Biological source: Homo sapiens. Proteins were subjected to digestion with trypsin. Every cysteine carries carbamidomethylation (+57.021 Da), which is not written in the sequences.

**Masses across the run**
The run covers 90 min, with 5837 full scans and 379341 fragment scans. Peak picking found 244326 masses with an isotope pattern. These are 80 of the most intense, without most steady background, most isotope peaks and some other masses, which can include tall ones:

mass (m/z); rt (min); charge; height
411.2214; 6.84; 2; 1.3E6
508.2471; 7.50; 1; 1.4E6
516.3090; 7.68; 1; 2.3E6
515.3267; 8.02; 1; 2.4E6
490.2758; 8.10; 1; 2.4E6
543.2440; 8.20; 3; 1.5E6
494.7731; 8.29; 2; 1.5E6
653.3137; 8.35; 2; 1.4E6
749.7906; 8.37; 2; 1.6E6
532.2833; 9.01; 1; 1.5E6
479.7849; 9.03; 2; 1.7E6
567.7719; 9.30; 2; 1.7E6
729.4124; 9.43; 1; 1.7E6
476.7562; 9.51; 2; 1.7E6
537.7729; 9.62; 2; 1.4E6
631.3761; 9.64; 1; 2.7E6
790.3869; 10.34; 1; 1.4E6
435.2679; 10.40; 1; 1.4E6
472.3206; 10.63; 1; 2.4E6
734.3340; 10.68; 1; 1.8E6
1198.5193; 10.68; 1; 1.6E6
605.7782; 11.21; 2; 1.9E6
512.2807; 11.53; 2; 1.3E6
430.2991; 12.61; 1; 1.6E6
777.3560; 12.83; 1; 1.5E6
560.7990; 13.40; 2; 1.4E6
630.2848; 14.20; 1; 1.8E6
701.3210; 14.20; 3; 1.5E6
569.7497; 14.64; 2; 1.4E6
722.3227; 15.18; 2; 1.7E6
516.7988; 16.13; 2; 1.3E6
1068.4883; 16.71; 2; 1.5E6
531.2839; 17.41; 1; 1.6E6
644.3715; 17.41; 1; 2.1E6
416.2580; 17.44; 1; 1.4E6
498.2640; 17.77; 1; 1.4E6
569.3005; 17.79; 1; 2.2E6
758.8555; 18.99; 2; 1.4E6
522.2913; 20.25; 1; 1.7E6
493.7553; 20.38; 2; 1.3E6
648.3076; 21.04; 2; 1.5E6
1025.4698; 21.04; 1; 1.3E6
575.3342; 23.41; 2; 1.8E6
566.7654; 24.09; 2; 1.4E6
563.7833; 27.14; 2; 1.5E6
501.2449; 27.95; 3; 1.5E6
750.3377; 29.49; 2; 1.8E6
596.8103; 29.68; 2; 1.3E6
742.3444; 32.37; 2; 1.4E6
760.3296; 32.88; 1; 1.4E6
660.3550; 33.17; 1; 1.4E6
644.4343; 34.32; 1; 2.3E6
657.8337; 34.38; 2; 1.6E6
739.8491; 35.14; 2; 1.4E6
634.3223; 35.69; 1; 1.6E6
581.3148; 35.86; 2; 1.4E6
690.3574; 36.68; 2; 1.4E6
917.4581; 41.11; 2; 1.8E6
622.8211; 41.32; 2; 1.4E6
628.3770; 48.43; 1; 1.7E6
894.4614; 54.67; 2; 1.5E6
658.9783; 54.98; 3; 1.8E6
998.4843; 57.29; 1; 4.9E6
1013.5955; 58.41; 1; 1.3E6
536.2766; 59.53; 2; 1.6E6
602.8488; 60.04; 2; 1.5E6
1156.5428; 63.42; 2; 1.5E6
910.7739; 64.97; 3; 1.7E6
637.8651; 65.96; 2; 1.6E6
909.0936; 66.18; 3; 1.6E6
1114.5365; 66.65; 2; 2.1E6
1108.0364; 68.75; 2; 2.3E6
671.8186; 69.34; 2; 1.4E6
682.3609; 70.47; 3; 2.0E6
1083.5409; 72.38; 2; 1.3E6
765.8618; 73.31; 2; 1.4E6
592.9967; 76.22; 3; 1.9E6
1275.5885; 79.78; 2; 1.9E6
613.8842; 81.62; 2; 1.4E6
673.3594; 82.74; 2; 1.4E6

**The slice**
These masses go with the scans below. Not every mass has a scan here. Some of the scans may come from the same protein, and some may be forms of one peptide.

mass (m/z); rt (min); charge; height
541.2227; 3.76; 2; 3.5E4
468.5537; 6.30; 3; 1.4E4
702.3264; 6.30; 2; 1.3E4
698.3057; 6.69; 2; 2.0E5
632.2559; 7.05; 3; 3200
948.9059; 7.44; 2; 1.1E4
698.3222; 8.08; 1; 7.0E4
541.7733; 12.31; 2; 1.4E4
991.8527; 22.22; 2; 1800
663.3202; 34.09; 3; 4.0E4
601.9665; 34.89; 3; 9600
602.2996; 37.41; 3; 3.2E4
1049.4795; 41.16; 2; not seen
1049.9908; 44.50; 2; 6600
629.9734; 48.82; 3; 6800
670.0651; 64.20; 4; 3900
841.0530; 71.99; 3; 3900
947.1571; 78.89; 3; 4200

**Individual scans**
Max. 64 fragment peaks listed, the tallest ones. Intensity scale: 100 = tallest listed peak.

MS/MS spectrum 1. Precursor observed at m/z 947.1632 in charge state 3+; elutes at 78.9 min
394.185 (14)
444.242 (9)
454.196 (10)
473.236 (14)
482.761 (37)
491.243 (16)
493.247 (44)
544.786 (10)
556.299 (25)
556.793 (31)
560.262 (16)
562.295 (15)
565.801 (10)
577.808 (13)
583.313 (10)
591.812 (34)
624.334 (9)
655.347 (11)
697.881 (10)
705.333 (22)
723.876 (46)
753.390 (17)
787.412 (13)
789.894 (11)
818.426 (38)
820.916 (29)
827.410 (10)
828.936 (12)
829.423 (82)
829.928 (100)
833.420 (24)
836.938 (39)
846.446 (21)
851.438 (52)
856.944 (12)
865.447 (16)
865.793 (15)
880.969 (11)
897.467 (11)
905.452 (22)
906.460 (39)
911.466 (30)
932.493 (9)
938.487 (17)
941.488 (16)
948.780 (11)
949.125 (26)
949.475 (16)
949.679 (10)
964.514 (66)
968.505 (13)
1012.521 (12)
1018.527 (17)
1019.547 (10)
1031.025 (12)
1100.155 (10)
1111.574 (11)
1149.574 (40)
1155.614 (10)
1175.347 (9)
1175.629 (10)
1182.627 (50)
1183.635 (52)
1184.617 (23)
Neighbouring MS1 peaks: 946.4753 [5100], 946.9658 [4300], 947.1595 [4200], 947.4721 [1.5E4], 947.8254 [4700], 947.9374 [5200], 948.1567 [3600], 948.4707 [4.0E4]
Peak identities: 491.243 [y4], 705.333 [y6], 818.426 [y7], 905.452 [y8], 1018.527 [y9], 1149.574 [y10], 723.876 [y13²⁺], 829.423 [y15²⁺], 938.487 [y17²⁺], 394.185 [b4], 493.247 [b5], 851.438 [b9], 964.514 [b10], 482.761 [b10²⁺], 1111.574 [b11], 556.299 [b11²⁺], 1182.627 [b12], 591.812 [b12²⁺], 911.466 [b18²⁺], 473.236 [y4-H2O], 820.916 [y15-NH3²⁺], 833.420 [b9-H2O], 836.938 [b17-H2O²⁺], 941.488 [p-NH3³⁺], 829.928 [y15²⁺ 13C], 1183.635 [b12 13C]
Best match: AHNAVVTSAIFAPNPSLMLSLDVQSEK
Confidence in the match: 99%
Protein: WD repeat-containing protein 44 (WDR44, Q5JSH3)

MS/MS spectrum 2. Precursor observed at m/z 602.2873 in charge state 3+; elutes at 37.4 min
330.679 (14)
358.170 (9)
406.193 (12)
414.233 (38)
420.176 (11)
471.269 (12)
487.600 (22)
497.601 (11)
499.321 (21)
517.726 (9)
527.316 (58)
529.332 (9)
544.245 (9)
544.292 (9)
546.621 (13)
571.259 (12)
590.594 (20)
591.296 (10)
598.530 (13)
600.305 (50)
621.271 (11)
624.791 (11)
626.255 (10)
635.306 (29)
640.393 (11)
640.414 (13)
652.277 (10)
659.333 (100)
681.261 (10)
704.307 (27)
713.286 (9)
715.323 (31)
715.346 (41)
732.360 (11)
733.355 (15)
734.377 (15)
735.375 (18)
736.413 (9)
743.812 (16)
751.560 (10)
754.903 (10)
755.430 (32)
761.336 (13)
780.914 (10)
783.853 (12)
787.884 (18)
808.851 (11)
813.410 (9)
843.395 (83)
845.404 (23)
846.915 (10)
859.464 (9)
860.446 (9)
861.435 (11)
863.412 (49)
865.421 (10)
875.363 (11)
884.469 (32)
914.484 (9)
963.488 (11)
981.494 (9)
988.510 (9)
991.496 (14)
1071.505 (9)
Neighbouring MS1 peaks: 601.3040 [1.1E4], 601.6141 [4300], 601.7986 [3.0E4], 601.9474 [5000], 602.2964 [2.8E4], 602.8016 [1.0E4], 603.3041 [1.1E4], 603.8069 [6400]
Peak identities: 635.306 [y5], 734.377 [y6], 863.412 [y7], 471.269 [b5], 600.305 [b6], 715.346 [b7], 358.170 [b7²⁺], 843.395 [b8], 1071.505 [b10], 845.404 [y7-H2O]
Best match: RGSIGEN[Deamidated]QVEVMVEEK
Confidence in the match: 90%
Protein: Caldesmon (CALD1, Q05682)

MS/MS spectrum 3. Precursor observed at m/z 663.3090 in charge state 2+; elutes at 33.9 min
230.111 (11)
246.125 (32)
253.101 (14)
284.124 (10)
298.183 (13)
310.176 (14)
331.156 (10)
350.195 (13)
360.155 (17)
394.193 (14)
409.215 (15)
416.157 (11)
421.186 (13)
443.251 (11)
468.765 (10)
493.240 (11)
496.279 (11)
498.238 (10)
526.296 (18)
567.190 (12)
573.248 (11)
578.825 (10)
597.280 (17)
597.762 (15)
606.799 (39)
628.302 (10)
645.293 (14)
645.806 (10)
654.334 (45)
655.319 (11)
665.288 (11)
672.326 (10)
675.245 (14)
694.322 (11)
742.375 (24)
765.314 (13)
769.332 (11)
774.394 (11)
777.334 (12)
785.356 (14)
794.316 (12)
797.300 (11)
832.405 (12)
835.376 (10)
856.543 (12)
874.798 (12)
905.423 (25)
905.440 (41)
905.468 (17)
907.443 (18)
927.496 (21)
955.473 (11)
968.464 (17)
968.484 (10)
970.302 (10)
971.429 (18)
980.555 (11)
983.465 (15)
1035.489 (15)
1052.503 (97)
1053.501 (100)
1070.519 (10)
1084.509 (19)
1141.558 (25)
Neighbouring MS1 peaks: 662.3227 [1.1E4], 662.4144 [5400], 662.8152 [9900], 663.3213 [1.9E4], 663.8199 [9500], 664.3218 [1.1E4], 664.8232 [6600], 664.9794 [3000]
Peak identities: 526.296 [y4], 742.375 [y6], 905.440 [y7], 1052.503 [y8], 421.186 [b3], 1035.489 [y8-NH3], 246.125 [a2], 1053.501 [y8 13C]
Best match: CIFYDTEHLK
Confidence in the match: 90%
Protein: WD repeat-containing protein 44 (WDR44, Q5JSH3)

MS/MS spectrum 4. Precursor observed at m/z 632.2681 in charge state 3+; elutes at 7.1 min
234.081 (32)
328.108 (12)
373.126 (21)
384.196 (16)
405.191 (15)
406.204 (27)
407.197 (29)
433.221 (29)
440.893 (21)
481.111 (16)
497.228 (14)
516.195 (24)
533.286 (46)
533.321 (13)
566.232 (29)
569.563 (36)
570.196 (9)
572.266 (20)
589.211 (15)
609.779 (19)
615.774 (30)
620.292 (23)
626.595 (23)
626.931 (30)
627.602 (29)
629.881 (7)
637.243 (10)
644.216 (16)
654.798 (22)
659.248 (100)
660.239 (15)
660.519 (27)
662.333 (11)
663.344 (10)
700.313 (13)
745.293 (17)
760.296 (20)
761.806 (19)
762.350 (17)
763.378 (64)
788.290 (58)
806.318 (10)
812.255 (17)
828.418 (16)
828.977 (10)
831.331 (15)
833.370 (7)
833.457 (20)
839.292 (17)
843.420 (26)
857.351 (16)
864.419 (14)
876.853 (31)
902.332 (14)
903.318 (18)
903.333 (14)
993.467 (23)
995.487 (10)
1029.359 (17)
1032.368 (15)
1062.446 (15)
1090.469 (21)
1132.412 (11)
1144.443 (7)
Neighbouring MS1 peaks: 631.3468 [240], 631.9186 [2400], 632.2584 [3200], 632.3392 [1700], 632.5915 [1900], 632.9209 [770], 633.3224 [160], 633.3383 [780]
Peak identities: 405.191 [y3], 533.286 [y4], 662.333 [y5], 763.378 [y6], 864.419 [y7], 993.467 [y8], 497.228 [y8²⁺], 659.248 [b6], 788.290 [b7], 902.332 [b8], 1132.412 [b10], 1090.469 [y9-NH3], 609.779 [y10-H2O²⁺], 570.196 [b5-H2O], 626.595 [p-NH3³⁺], 626.931 [p-NH3³⁺ 13C], 903.333 [b8 13C]
Best match: M[Oxidation]QNDT[Dehydrated]AENETTEKEEK
Confidence in the match: 45%
Other contenders: M[Oxidation]QND[Dehydrated]TAENETTEKEEK (35%); M[Oxidation]QNDTAE[Dehydrated]NETTEKEEK (5%)
Protein: Caldesmon (CALD1, Q05682)

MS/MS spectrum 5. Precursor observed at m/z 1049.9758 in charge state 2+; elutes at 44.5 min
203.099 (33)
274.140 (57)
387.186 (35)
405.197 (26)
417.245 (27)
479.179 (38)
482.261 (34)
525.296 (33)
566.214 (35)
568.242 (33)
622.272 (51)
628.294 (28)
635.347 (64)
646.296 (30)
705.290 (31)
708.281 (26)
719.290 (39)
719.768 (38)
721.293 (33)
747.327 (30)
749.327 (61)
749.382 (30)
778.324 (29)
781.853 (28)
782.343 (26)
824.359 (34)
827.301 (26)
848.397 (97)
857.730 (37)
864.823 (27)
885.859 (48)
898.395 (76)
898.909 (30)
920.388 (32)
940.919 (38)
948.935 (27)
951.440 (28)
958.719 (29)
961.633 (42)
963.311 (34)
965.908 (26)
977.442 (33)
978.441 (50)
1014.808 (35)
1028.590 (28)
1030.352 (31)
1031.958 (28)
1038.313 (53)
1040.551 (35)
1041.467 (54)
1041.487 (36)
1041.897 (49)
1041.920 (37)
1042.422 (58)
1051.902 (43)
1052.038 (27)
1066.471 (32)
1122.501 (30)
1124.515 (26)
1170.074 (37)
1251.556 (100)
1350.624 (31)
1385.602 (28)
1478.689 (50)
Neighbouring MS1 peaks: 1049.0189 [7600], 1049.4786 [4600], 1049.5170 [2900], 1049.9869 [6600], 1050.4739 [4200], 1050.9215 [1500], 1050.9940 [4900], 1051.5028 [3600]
Peak identities: 417.245 [y3], 635.347 [y5], 1122.501 [y10], 1251.556 [y11], 1350.624 [y12], 1478.689 [y13], 898.395 [y16²⁺], 948.935 [y17²⁺], 203.099 [b2], 405.197 [b4], 749.327 [b7], 848.397 [b8], 977.442 [b9], 781.853 [y14-NH3²⁺], 387.186 [b4-H2O], 1041.467 [p-NH3²⁺]
Best match: TTTTN[Deamidated]TQVEGDDEAAFLER
Confidence in the match: 90%
Protein: Caldesmon (CALD1, Q05682)

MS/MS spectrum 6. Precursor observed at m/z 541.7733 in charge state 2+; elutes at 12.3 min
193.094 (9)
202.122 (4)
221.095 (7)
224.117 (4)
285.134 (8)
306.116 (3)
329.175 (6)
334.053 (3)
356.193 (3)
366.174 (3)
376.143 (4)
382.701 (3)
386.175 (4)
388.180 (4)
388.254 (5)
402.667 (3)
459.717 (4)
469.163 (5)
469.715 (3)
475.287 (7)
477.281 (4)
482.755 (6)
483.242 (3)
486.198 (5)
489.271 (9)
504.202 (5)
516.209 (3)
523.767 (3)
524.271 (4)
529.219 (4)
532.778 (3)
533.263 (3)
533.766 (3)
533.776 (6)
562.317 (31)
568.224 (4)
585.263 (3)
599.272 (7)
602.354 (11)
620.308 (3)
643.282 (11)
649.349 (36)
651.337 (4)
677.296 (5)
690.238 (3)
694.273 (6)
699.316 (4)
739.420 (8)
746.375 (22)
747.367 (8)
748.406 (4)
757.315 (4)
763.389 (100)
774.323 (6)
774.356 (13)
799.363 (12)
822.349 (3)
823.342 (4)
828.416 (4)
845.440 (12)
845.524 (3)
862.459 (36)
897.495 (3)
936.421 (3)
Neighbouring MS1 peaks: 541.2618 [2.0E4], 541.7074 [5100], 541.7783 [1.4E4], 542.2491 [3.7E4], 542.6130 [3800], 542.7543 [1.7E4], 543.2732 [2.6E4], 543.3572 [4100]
Peak identities: 388.254 [y3], 475.287 [y4], 562.317 [y5], 649.349 [y6], 763.389 [y7], 862.459 [y8], 221.095 [b2], 823.342 [b8], 746.375 [y7-NH3], 845.440 [y8-NH3], 504.202 [b5-NH3], 677.296 [b7-H2O], 193.094 [a2], 532.778 [p-H2O²⁺], 533.263 [p-NH3²⁺], 376.143 [internal-NSSS], 388.180 [internal-VNSS], 533.766 [p-NH3²⁺ 13C]
Best match: GYVNSSSQIK
Confidence in the match: 99%
Protein: WD repeat-containing protein 44 (WDR44, Q5JSH3)

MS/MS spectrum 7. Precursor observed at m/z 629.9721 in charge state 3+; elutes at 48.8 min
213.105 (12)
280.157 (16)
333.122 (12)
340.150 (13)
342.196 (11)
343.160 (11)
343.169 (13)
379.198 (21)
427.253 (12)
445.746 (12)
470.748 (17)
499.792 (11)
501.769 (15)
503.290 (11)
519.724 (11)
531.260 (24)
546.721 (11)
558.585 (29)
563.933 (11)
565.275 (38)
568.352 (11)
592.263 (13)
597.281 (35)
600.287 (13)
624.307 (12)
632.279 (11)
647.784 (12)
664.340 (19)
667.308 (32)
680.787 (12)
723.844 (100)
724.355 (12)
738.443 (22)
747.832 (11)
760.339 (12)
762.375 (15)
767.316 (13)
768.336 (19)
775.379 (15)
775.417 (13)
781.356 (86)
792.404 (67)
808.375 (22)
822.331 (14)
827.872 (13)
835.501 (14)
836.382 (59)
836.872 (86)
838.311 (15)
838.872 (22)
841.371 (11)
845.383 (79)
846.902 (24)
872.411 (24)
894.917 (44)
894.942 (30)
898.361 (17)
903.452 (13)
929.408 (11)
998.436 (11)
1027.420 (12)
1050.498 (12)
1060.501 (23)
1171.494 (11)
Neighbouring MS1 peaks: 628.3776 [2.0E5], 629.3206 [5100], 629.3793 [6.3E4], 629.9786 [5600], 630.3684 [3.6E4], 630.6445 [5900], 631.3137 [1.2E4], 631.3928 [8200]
Peak identities: 379.198 [y3], 565.275 [y4], 664.340 [y5], 792.404 [y7], 1060.501 [y9], 667.308 [y12²⁺], 723.844 [y13²⁺], 781.356 [y14²⁺], 845.383 [y15²⁺], 894.917 [y16²⁺], 775.379 [y7-NH3], 836.382 [y15-H2O²⁺], 836.872 [y15-NH3²⁺], 343.160 [internal-VQD]
Best match: VVQDLSGEHMGAVWTMK
Confidence in the match: 99%
Protein: WD repeat-containing protein 44 (WDR44, Q5JSH3)

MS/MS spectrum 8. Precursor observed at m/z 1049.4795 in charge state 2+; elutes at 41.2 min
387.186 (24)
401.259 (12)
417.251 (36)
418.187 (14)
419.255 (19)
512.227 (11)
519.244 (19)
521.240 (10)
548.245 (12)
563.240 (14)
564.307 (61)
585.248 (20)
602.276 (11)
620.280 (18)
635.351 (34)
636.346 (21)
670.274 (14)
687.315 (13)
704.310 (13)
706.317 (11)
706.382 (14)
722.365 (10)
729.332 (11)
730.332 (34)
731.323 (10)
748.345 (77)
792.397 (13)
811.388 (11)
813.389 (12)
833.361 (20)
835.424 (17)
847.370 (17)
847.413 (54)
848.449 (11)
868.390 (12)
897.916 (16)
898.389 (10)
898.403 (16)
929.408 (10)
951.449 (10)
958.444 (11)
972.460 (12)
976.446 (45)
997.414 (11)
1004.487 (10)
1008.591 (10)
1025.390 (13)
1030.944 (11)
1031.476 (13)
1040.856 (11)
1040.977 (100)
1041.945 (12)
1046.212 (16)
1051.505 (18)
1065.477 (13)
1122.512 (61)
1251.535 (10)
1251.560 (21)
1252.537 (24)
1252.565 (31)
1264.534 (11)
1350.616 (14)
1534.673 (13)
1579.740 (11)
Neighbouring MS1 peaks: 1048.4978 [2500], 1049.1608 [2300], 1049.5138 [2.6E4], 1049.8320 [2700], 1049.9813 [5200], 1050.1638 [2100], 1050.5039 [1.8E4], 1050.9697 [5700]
Relative to scan 5, the neutral mass is about 0.99 Da lighter. Shared peaks include that scan's y3, y5, y10, y11 and y12. Shifted by that mass, divided by the ion's charge: that scan's b7 to 748.345, b8 to 847.413, b9 to 976.446, y16²⁺ to 897.916.
Peak identities: 417.251 [y3], 564.307 [y4], 635.351 [y5], 706.382 [y6], 835.424 [y7], 1065.477 [y9], 1122.512 [y10], 1251.560 [y11], 1350.616 [y12], 1579.740 [y14], 897.916 [y16²⁺], 519.244 [b5], 620.280 [b6], 748.345 [b7], 847.413 [b8], 976.446 [b9], 1534.673 [b15], 387.186 [b4-H2O], 602.276 [b6-H2O], 730.332 [b7-H2O], 731.323 [b7-NH3], 958.444 [b9-H2O], 1040.977 [p-NH3²⁺], 1252.565 [y11 13C]
Best match: TTTTNTQVEGDDEAAFLER
Confidence in the match: 99%
Protein: Caldesmon (CALD1, Q05682)

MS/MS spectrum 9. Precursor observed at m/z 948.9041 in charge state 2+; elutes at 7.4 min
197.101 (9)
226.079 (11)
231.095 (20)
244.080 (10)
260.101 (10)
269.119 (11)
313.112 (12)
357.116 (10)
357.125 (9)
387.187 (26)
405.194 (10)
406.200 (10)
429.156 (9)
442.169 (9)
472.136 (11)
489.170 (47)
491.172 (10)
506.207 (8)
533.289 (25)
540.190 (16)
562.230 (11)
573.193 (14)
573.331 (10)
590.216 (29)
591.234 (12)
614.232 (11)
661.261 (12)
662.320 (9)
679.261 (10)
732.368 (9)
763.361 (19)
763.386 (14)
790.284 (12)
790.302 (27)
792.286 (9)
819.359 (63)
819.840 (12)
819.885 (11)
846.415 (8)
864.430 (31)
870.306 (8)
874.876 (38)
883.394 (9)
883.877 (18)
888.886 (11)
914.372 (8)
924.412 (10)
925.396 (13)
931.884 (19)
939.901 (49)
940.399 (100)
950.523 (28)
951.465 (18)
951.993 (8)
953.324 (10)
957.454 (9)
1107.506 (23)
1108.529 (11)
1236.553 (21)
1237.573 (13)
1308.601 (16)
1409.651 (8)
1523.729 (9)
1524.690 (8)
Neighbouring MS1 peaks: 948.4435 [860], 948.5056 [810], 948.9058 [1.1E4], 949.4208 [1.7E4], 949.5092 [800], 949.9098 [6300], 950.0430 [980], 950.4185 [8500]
Peak identities: 405.194 [y3], 533.289 [y4], 763.386 [y6], 864.430 [y7], 1107.506 [y9], 1236.553 [y10], 819.359 [y14²⁺], 883.394 [y15²⁺], 260.101 [b2], 489.170 [b4], 590.216 [b5], 661.261 [b6], 790.302 [b7], 387.187 [y3-H2O], 846.415 [y7-H2O], 874.876 [y15-NH3²⁺], 357.125 [b3-NH3], 573.193 [b5-NH3], 562.230 [a5], 939.901 [p-H2O²⁺], 940.399 [p-NH3²⁺], 231.095 [internal-ET]
Best match: MQNDTAENETTEKEEK
Confidence in the match: 99%
Protein: Caldesmon (CALD1, Q05682)

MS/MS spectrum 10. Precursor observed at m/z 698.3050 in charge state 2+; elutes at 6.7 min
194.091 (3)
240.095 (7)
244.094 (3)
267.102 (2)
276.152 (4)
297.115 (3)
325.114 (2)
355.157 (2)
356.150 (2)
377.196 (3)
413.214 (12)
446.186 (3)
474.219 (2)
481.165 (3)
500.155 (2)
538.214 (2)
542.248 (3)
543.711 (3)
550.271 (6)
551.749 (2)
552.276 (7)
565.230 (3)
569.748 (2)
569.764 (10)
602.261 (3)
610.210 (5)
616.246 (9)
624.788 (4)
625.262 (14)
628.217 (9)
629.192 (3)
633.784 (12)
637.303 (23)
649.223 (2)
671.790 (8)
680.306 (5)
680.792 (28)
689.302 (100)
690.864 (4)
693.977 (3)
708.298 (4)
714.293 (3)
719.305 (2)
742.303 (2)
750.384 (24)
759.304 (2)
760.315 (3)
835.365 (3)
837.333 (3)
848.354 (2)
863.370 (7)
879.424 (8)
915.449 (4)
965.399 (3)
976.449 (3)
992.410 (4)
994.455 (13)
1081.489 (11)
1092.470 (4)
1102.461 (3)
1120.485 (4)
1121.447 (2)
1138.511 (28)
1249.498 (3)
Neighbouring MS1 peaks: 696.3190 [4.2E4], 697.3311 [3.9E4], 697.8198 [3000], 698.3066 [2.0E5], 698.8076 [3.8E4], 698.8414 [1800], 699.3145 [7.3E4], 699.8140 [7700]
Peak identities: 276.152 [y2], 413.214 [y3], 550.271 [y4], 637.303 [y5], 750.384 [y6], 879.424 [y7], 994.455 [y8], 1081.489 [y9], 1138.511 [y10], 569.764 [y10²⁺], 633.784 [y11²⁺], 759.304 [b7], 1120.485 [b10], 1249.498 [b11], 625.262 [b11²⁺], 976.449 [y8-H2O], 624.788 [y11-H2O²⁺], 240.095 [b2-H2O], 297.115 [b3-H2O], 500.155 [b5-NH3], 628.217 [b6-H2O], 742.303 [b7-NH3], 965.399 [b9-H2O], 1102.461 [b10-H2O], 616.246 [b11-H2O²⁺], 1092.470 [a10], 689.302 [p-H2O²⁺]
Best match: EQGSDEISHHEK
Confidence in the match: 99%
Protein: Caldesmon (CALD1, Q05682)

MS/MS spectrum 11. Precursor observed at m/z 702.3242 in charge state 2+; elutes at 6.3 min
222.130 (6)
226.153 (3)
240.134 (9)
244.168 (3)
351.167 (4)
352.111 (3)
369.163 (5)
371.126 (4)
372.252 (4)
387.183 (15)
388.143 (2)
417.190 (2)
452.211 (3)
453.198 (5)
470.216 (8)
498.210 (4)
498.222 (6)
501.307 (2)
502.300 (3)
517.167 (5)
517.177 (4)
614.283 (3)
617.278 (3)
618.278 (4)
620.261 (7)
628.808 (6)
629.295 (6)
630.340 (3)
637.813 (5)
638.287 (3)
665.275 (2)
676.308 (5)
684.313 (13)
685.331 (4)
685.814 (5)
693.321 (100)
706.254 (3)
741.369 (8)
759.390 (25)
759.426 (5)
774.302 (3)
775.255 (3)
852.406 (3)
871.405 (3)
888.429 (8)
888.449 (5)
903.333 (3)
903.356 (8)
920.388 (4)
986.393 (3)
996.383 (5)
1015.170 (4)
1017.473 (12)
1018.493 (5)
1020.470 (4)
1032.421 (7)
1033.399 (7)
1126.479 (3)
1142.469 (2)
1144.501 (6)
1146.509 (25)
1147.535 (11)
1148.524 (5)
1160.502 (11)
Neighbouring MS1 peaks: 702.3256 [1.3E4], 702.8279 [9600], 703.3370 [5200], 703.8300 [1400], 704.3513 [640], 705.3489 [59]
Peak identities: 244.168 [y2], 501.307 [y4], 630.340 [y5], 759.390 [y6], 888.429 [y7], 1017.473 [y8], 1146.509 [y9], 637.813 [y10²⁺], 387.183 [b3], 774.302 [b6], 903.356 [b7], 1032.421 [b8], 1160.502 [b9], 226.153 [y2-H2O], 741.369 [y6-H2O], 871.405 [y7-NH3], 628.808 [y10-H2O²⁺], 629.295 [y10-NH3²⁺], 240.134 [b2-H2O], 498.222 [b4-H2O], 1142.469 [b9-H2O], 620.261 [b10-H2O²⁺], 693.321 [p-H2O²⁺], 517.177 [internal-EEEE]
Best match: EKEEEEEEKPK
Confidence in the match: 99%
Protein: Caldesmon (CALD1, Q05682)

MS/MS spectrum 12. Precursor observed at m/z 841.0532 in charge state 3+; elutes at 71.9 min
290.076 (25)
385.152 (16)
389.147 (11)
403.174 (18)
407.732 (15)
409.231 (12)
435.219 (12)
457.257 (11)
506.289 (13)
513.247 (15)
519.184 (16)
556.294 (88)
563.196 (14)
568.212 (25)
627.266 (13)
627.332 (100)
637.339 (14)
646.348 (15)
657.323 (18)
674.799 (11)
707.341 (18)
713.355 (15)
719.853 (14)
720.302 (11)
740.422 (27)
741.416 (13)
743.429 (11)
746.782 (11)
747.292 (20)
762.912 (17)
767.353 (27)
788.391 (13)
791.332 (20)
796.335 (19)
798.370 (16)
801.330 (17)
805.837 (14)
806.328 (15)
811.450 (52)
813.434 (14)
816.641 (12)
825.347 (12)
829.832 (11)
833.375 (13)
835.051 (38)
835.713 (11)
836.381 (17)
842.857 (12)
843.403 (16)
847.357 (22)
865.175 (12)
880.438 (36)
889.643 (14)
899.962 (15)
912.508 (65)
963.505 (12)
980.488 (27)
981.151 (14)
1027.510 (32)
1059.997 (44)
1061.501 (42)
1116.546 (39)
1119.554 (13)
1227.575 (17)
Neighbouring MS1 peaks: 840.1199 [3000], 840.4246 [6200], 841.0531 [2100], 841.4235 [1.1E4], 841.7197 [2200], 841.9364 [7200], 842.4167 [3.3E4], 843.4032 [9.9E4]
Peak identities: 409.231 [y3], 556.294 [y4], 627.332 [y5], 740.422 [y6], 811.450 [y7], 912.508 [y8], 506.289 [y9²⁺], 637.339 [y11²⁺], 899.962 [y15²⁺], 1059.997 [y17²⁺], 1116.546 [y18²⁺], 290.076 [b2], 563.196 [b4], 568.212 [b8²⁺], 385.152 [b3-H2O], 746.782 [b11-H2O²⁺], 747.292 [b11-NH3²⁺], 796.335 [b12-H2O²⁺], 847.357 [b13-NH3²⁺], 835.051 [p-H2O³⁺], 513.247 [internal-HIDF]
Best match: ECLCCFQHIDFVTAIAFHPR
Confidence in the match: 99%
Protein: WD repeat-containing protein 44 (WDR44, Q5JSH3)

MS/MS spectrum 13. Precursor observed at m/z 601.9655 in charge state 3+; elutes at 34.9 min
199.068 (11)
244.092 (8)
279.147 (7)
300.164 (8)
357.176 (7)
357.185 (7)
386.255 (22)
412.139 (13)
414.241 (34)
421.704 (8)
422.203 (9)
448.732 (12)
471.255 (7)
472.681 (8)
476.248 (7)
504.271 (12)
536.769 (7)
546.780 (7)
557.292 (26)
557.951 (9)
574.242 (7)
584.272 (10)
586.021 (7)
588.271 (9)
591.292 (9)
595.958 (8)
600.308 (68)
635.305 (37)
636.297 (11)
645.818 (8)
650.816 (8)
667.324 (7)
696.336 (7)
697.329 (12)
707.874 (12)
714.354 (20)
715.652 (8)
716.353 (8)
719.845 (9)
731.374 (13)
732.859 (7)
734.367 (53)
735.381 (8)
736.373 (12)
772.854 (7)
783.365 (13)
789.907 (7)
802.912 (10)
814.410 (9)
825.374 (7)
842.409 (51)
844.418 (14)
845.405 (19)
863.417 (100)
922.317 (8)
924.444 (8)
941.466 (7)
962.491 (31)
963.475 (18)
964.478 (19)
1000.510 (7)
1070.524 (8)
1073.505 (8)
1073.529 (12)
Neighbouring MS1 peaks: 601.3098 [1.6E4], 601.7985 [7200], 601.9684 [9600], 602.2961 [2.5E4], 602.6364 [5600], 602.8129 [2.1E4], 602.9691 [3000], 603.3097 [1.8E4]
Compared with scan 2, this peptide measures about 0.97 Da lighter. Shared peaks include that scan's b6, y5, y6 and y7. Moved by the same mass: scan 2's b10 to 1070.524.
Peak identities: 504.271 [y4], 635.305 [y5], 734.367 [y6], 863.417 [y7], 962.491 [y8], 667.324 [y11²⁺], 414.241 [b4], 600.308 [b6], 714.354 [b7], 842.409 [b8], 421.704 [b8²⁺], 941.466 [b9], 1070.524 [b10], 650.816 [b12²⁺], 716.353 [y6-H2O], 845.405 [y7-H2O], 1073.529 [y9-NH3], 536.769 [y9-H2O²⁺], 696.336 [b7-H2O], 697.329 [b7-NH3], 825.374 [b8-NH3], 924.444 [b9-NH3], 814.410 [a8], 595.958 [p-H2O³⁺], 244.092 [internal-EN], 357.176 [internal-QVE]
Best match: RGSIGENQVEVMVEEK
Confidence in the match: 99%
Protein: Caldesmon (CALD1, Q05682)

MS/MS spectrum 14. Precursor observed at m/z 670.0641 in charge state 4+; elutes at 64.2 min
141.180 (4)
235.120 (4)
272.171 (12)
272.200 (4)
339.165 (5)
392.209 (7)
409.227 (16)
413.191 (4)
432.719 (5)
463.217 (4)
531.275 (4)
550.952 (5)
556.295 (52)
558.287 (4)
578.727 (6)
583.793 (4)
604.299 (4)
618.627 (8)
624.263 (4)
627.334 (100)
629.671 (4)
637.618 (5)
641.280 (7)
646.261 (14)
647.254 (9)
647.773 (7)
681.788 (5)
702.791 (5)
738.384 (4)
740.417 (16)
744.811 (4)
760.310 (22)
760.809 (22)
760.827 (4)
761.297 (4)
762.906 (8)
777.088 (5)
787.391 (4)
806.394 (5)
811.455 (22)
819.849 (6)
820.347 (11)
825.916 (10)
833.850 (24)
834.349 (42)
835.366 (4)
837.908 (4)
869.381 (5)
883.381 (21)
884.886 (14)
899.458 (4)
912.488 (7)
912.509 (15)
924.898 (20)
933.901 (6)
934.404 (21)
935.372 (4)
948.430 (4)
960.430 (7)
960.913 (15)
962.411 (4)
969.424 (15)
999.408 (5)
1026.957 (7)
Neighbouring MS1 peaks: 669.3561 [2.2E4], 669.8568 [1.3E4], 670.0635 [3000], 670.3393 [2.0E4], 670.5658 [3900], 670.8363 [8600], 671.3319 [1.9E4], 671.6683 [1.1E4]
Against scan 12, this peptide measures about 156.09 Da heavier. Recurring here: that scan's y3, y4, y5, y6, y7 and y8. Shifted by that mass, divided by the ion's charge: that scan's b8²⁺ to 646.261 (b9²⁺ here).
Peak identities: 272.171 [y2], 409.227 [y3], 556.295 [y4], 627.334 [y5], 740.417 [y6], 811.455 [y7], 912.509 [y8], 646.261 [b9²⁺], 702.791 [b10²⁺], 760.310 [b11²⁺], 833.850 [b12²⁺], 883.381 [b13²⁺], 933.901 [b14²⁺], 969.424 [b15²⁺], 392.209 [y3-NH3], 924.898 [b14-H2O²⁺], 960.430 [b15-H2O²⁺], 960.913 [b15-NH3²⁺], 235.120 [internal-HP], 413.191 [internal-FQH], 463.217 [internal-DFVT], 760.809 [b11²⁺ 13C], 834.349 [b12²⁺ 13C]
Best match: RECLCCFQHIDFVTAIAFHPR
Confidence in the match: 99%
Protein: WD repeat-containing protein 44 (WDR44, Q5JSH3)

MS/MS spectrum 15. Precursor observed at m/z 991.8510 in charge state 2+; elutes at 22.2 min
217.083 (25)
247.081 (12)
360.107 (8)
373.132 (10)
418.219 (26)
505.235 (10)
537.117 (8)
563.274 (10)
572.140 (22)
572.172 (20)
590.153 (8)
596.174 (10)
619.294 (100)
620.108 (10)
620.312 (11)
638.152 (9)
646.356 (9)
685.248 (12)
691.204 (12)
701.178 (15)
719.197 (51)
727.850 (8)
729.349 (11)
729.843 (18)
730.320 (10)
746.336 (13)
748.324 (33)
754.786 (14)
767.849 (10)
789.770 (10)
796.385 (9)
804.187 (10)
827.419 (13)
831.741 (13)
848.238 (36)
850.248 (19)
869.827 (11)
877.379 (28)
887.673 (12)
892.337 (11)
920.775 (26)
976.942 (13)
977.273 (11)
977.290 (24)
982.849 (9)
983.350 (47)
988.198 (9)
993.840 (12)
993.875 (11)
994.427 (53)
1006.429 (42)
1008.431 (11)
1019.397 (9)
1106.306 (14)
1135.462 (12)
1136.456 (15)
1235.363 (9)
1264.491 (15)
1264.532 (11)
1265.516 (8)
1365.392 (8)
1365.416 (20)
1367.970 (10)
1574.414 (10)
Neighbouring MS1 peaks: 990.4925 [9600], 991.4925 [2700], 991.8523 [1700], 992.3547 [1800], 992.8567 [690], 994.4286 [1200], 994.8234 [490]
Peak identities: 418.219 [y3], 619.294 [y6], 748.324 [y7], 877.379 [y8], 1006.429 [y9], 1135.462 [y10], 1264.491 [y11], 754.786 [y13²⁺], 869.827 [y15²⁺], 360.107 [b3], 590.153 [b5], 719.197 [b6], 848.238 [b7], 977.290 [b8], 1106.306 [b9], 1235.363 [b10], 730.320 [y7-H2O], 572.140 [b5-H2O], 701.178 [b6-H2O], 217.083 [a2], 691.204 [a6], 982.849 [p-H2O²⁺], 983.350 [p-NH3²⁺], 373.132 [internal-EEGG], 1136.456 [y10 13C]
Best match: DEDDDEEEEEEGGSWGR
Confidence in the match: 99%
Protein: HCLS1-associated protein X-1 (HAX1, O00165)

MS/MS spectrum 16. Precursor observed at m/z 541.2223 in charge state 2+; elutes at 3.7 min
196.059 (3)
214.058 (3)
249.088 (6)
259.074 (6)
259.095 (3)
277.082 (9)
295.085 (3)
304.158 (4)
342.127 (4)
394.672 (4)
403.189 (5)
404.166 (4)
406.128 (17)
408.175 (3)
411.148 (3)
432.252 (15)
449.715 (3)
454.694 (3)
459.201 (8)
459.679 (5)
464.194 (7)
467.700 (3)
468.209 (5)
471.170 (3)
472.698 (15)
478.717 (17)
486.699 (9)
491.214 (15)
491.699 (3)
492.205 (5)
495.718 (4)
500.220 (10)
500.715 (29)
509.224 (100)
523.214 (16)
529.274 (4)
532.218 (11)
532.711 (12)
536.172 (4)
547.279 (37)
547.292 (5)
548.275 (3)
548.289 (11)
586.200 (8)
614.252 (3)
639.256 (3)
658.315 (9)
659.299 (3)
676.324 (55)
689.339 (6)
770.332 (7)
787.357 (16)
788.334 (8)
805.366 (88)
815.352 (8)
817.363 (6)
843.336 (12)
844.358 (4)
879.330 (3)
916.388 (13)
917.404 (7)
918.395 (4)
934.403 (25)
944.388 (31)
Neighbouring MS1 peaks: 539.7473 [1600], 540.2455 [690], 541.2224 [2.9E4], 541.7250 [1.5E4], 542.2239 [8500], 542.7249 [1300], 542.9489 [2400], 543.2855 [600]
Peak identities: 304.158 [y2], 432.252 [y3], 547.279 [y4], 676.324 [y5], 805.366 [y6], 403.189 [y6²⁺], 934.403 [y7], 467.700 [y7²⁺], 277.082 [b2], 406.128 [b3], 529.274 [y4-H2O], 658.315 [y5-H2O], 659.299 [y5-NH3], 787.357 [y6-H2O], 788.334 [y6-NH3], 394.672 [y6-NH3²⁺], 916.388 [y7-H2O], 459.201 [y7-NH3²⁺], 259.074 [b2-H2O], 342.127 [b3-CH4SO], 471.170 [b4-CH4SO], 249.088 [a2], 509.224 [p-CH4SO²⁺], 532.218 [p-H2O²⁺], 532.711 [p-NH3²⁺]
Best match: M[Oxidation]EEEDKER
Confidence in the match: 99%
Protein: Caldesmon (CALD1, Q05682)

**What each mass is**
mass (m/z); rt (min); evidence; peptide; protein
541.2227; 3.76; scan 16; M[Oxidation]EEEDKER; CALD1
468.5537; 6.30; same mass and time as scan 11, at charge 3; EKEEEEEEKPK; CALD1
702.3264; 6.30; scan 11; EKEEEEEEKPK; CALD1
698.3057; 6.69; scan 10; EQGSDEISHHEK; CALD1
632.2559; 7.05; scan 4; M[Oxidation]QNDT[Dehydrated]AENETTEKEEK (site uncertain); CALD1
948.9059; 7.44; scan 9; MQNDTAENETTEKEEK; CALD1
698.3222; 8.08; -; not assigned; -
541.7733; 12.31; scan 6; GYVNSSSQIK; WDR44
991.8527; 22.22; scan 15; DEDDDEEEEEEGGSWGR; HAX1
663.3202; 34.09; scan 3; CIFYDTEHLK; WDR44
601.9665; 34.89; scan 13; RGSIGENQVEVMVEEK; CALD1
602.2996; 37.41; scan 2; RGSIGEN[Deamidated]QVEVMVEEK; CALD1
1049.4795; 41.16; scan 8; TTTTNTQVEGDDEAAFLER; CALD1
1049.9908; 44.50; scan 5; TTTTN[Deamidated]TQVEGDDEAAFLER; CALD1
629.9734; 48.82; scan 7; VVQDLSGEHMGAVWTMK; WDR44
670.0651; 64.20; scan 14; RECLCCFQHIDFVTAIAFHPR; WDR44
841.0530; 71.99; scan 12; ECLCCFQHIDFVTAIAFHPR; WDR44
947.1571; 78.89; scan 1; AHNAVVTSAIFAPNPSLMLSLDVQSEK; WDR44

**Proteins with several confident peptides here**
- Scans 1, 3, 6, 7, 12 and 14: 6 peptides of WD repeat-containing protein 44 (WDR44, Q5JSH3). These scans cover residues 502-518, 638-658, 716-725, 782-791 and 838-864 of its 913 residues.
- Scans 2, 4, 5, 8, 9, 10, 11, 13 and 16: 6 peptides of Caldesmon (CALD1, Q05682). These scans cover residues 81-99, 137-152, 189-215 and 245-264 of its 793 residues.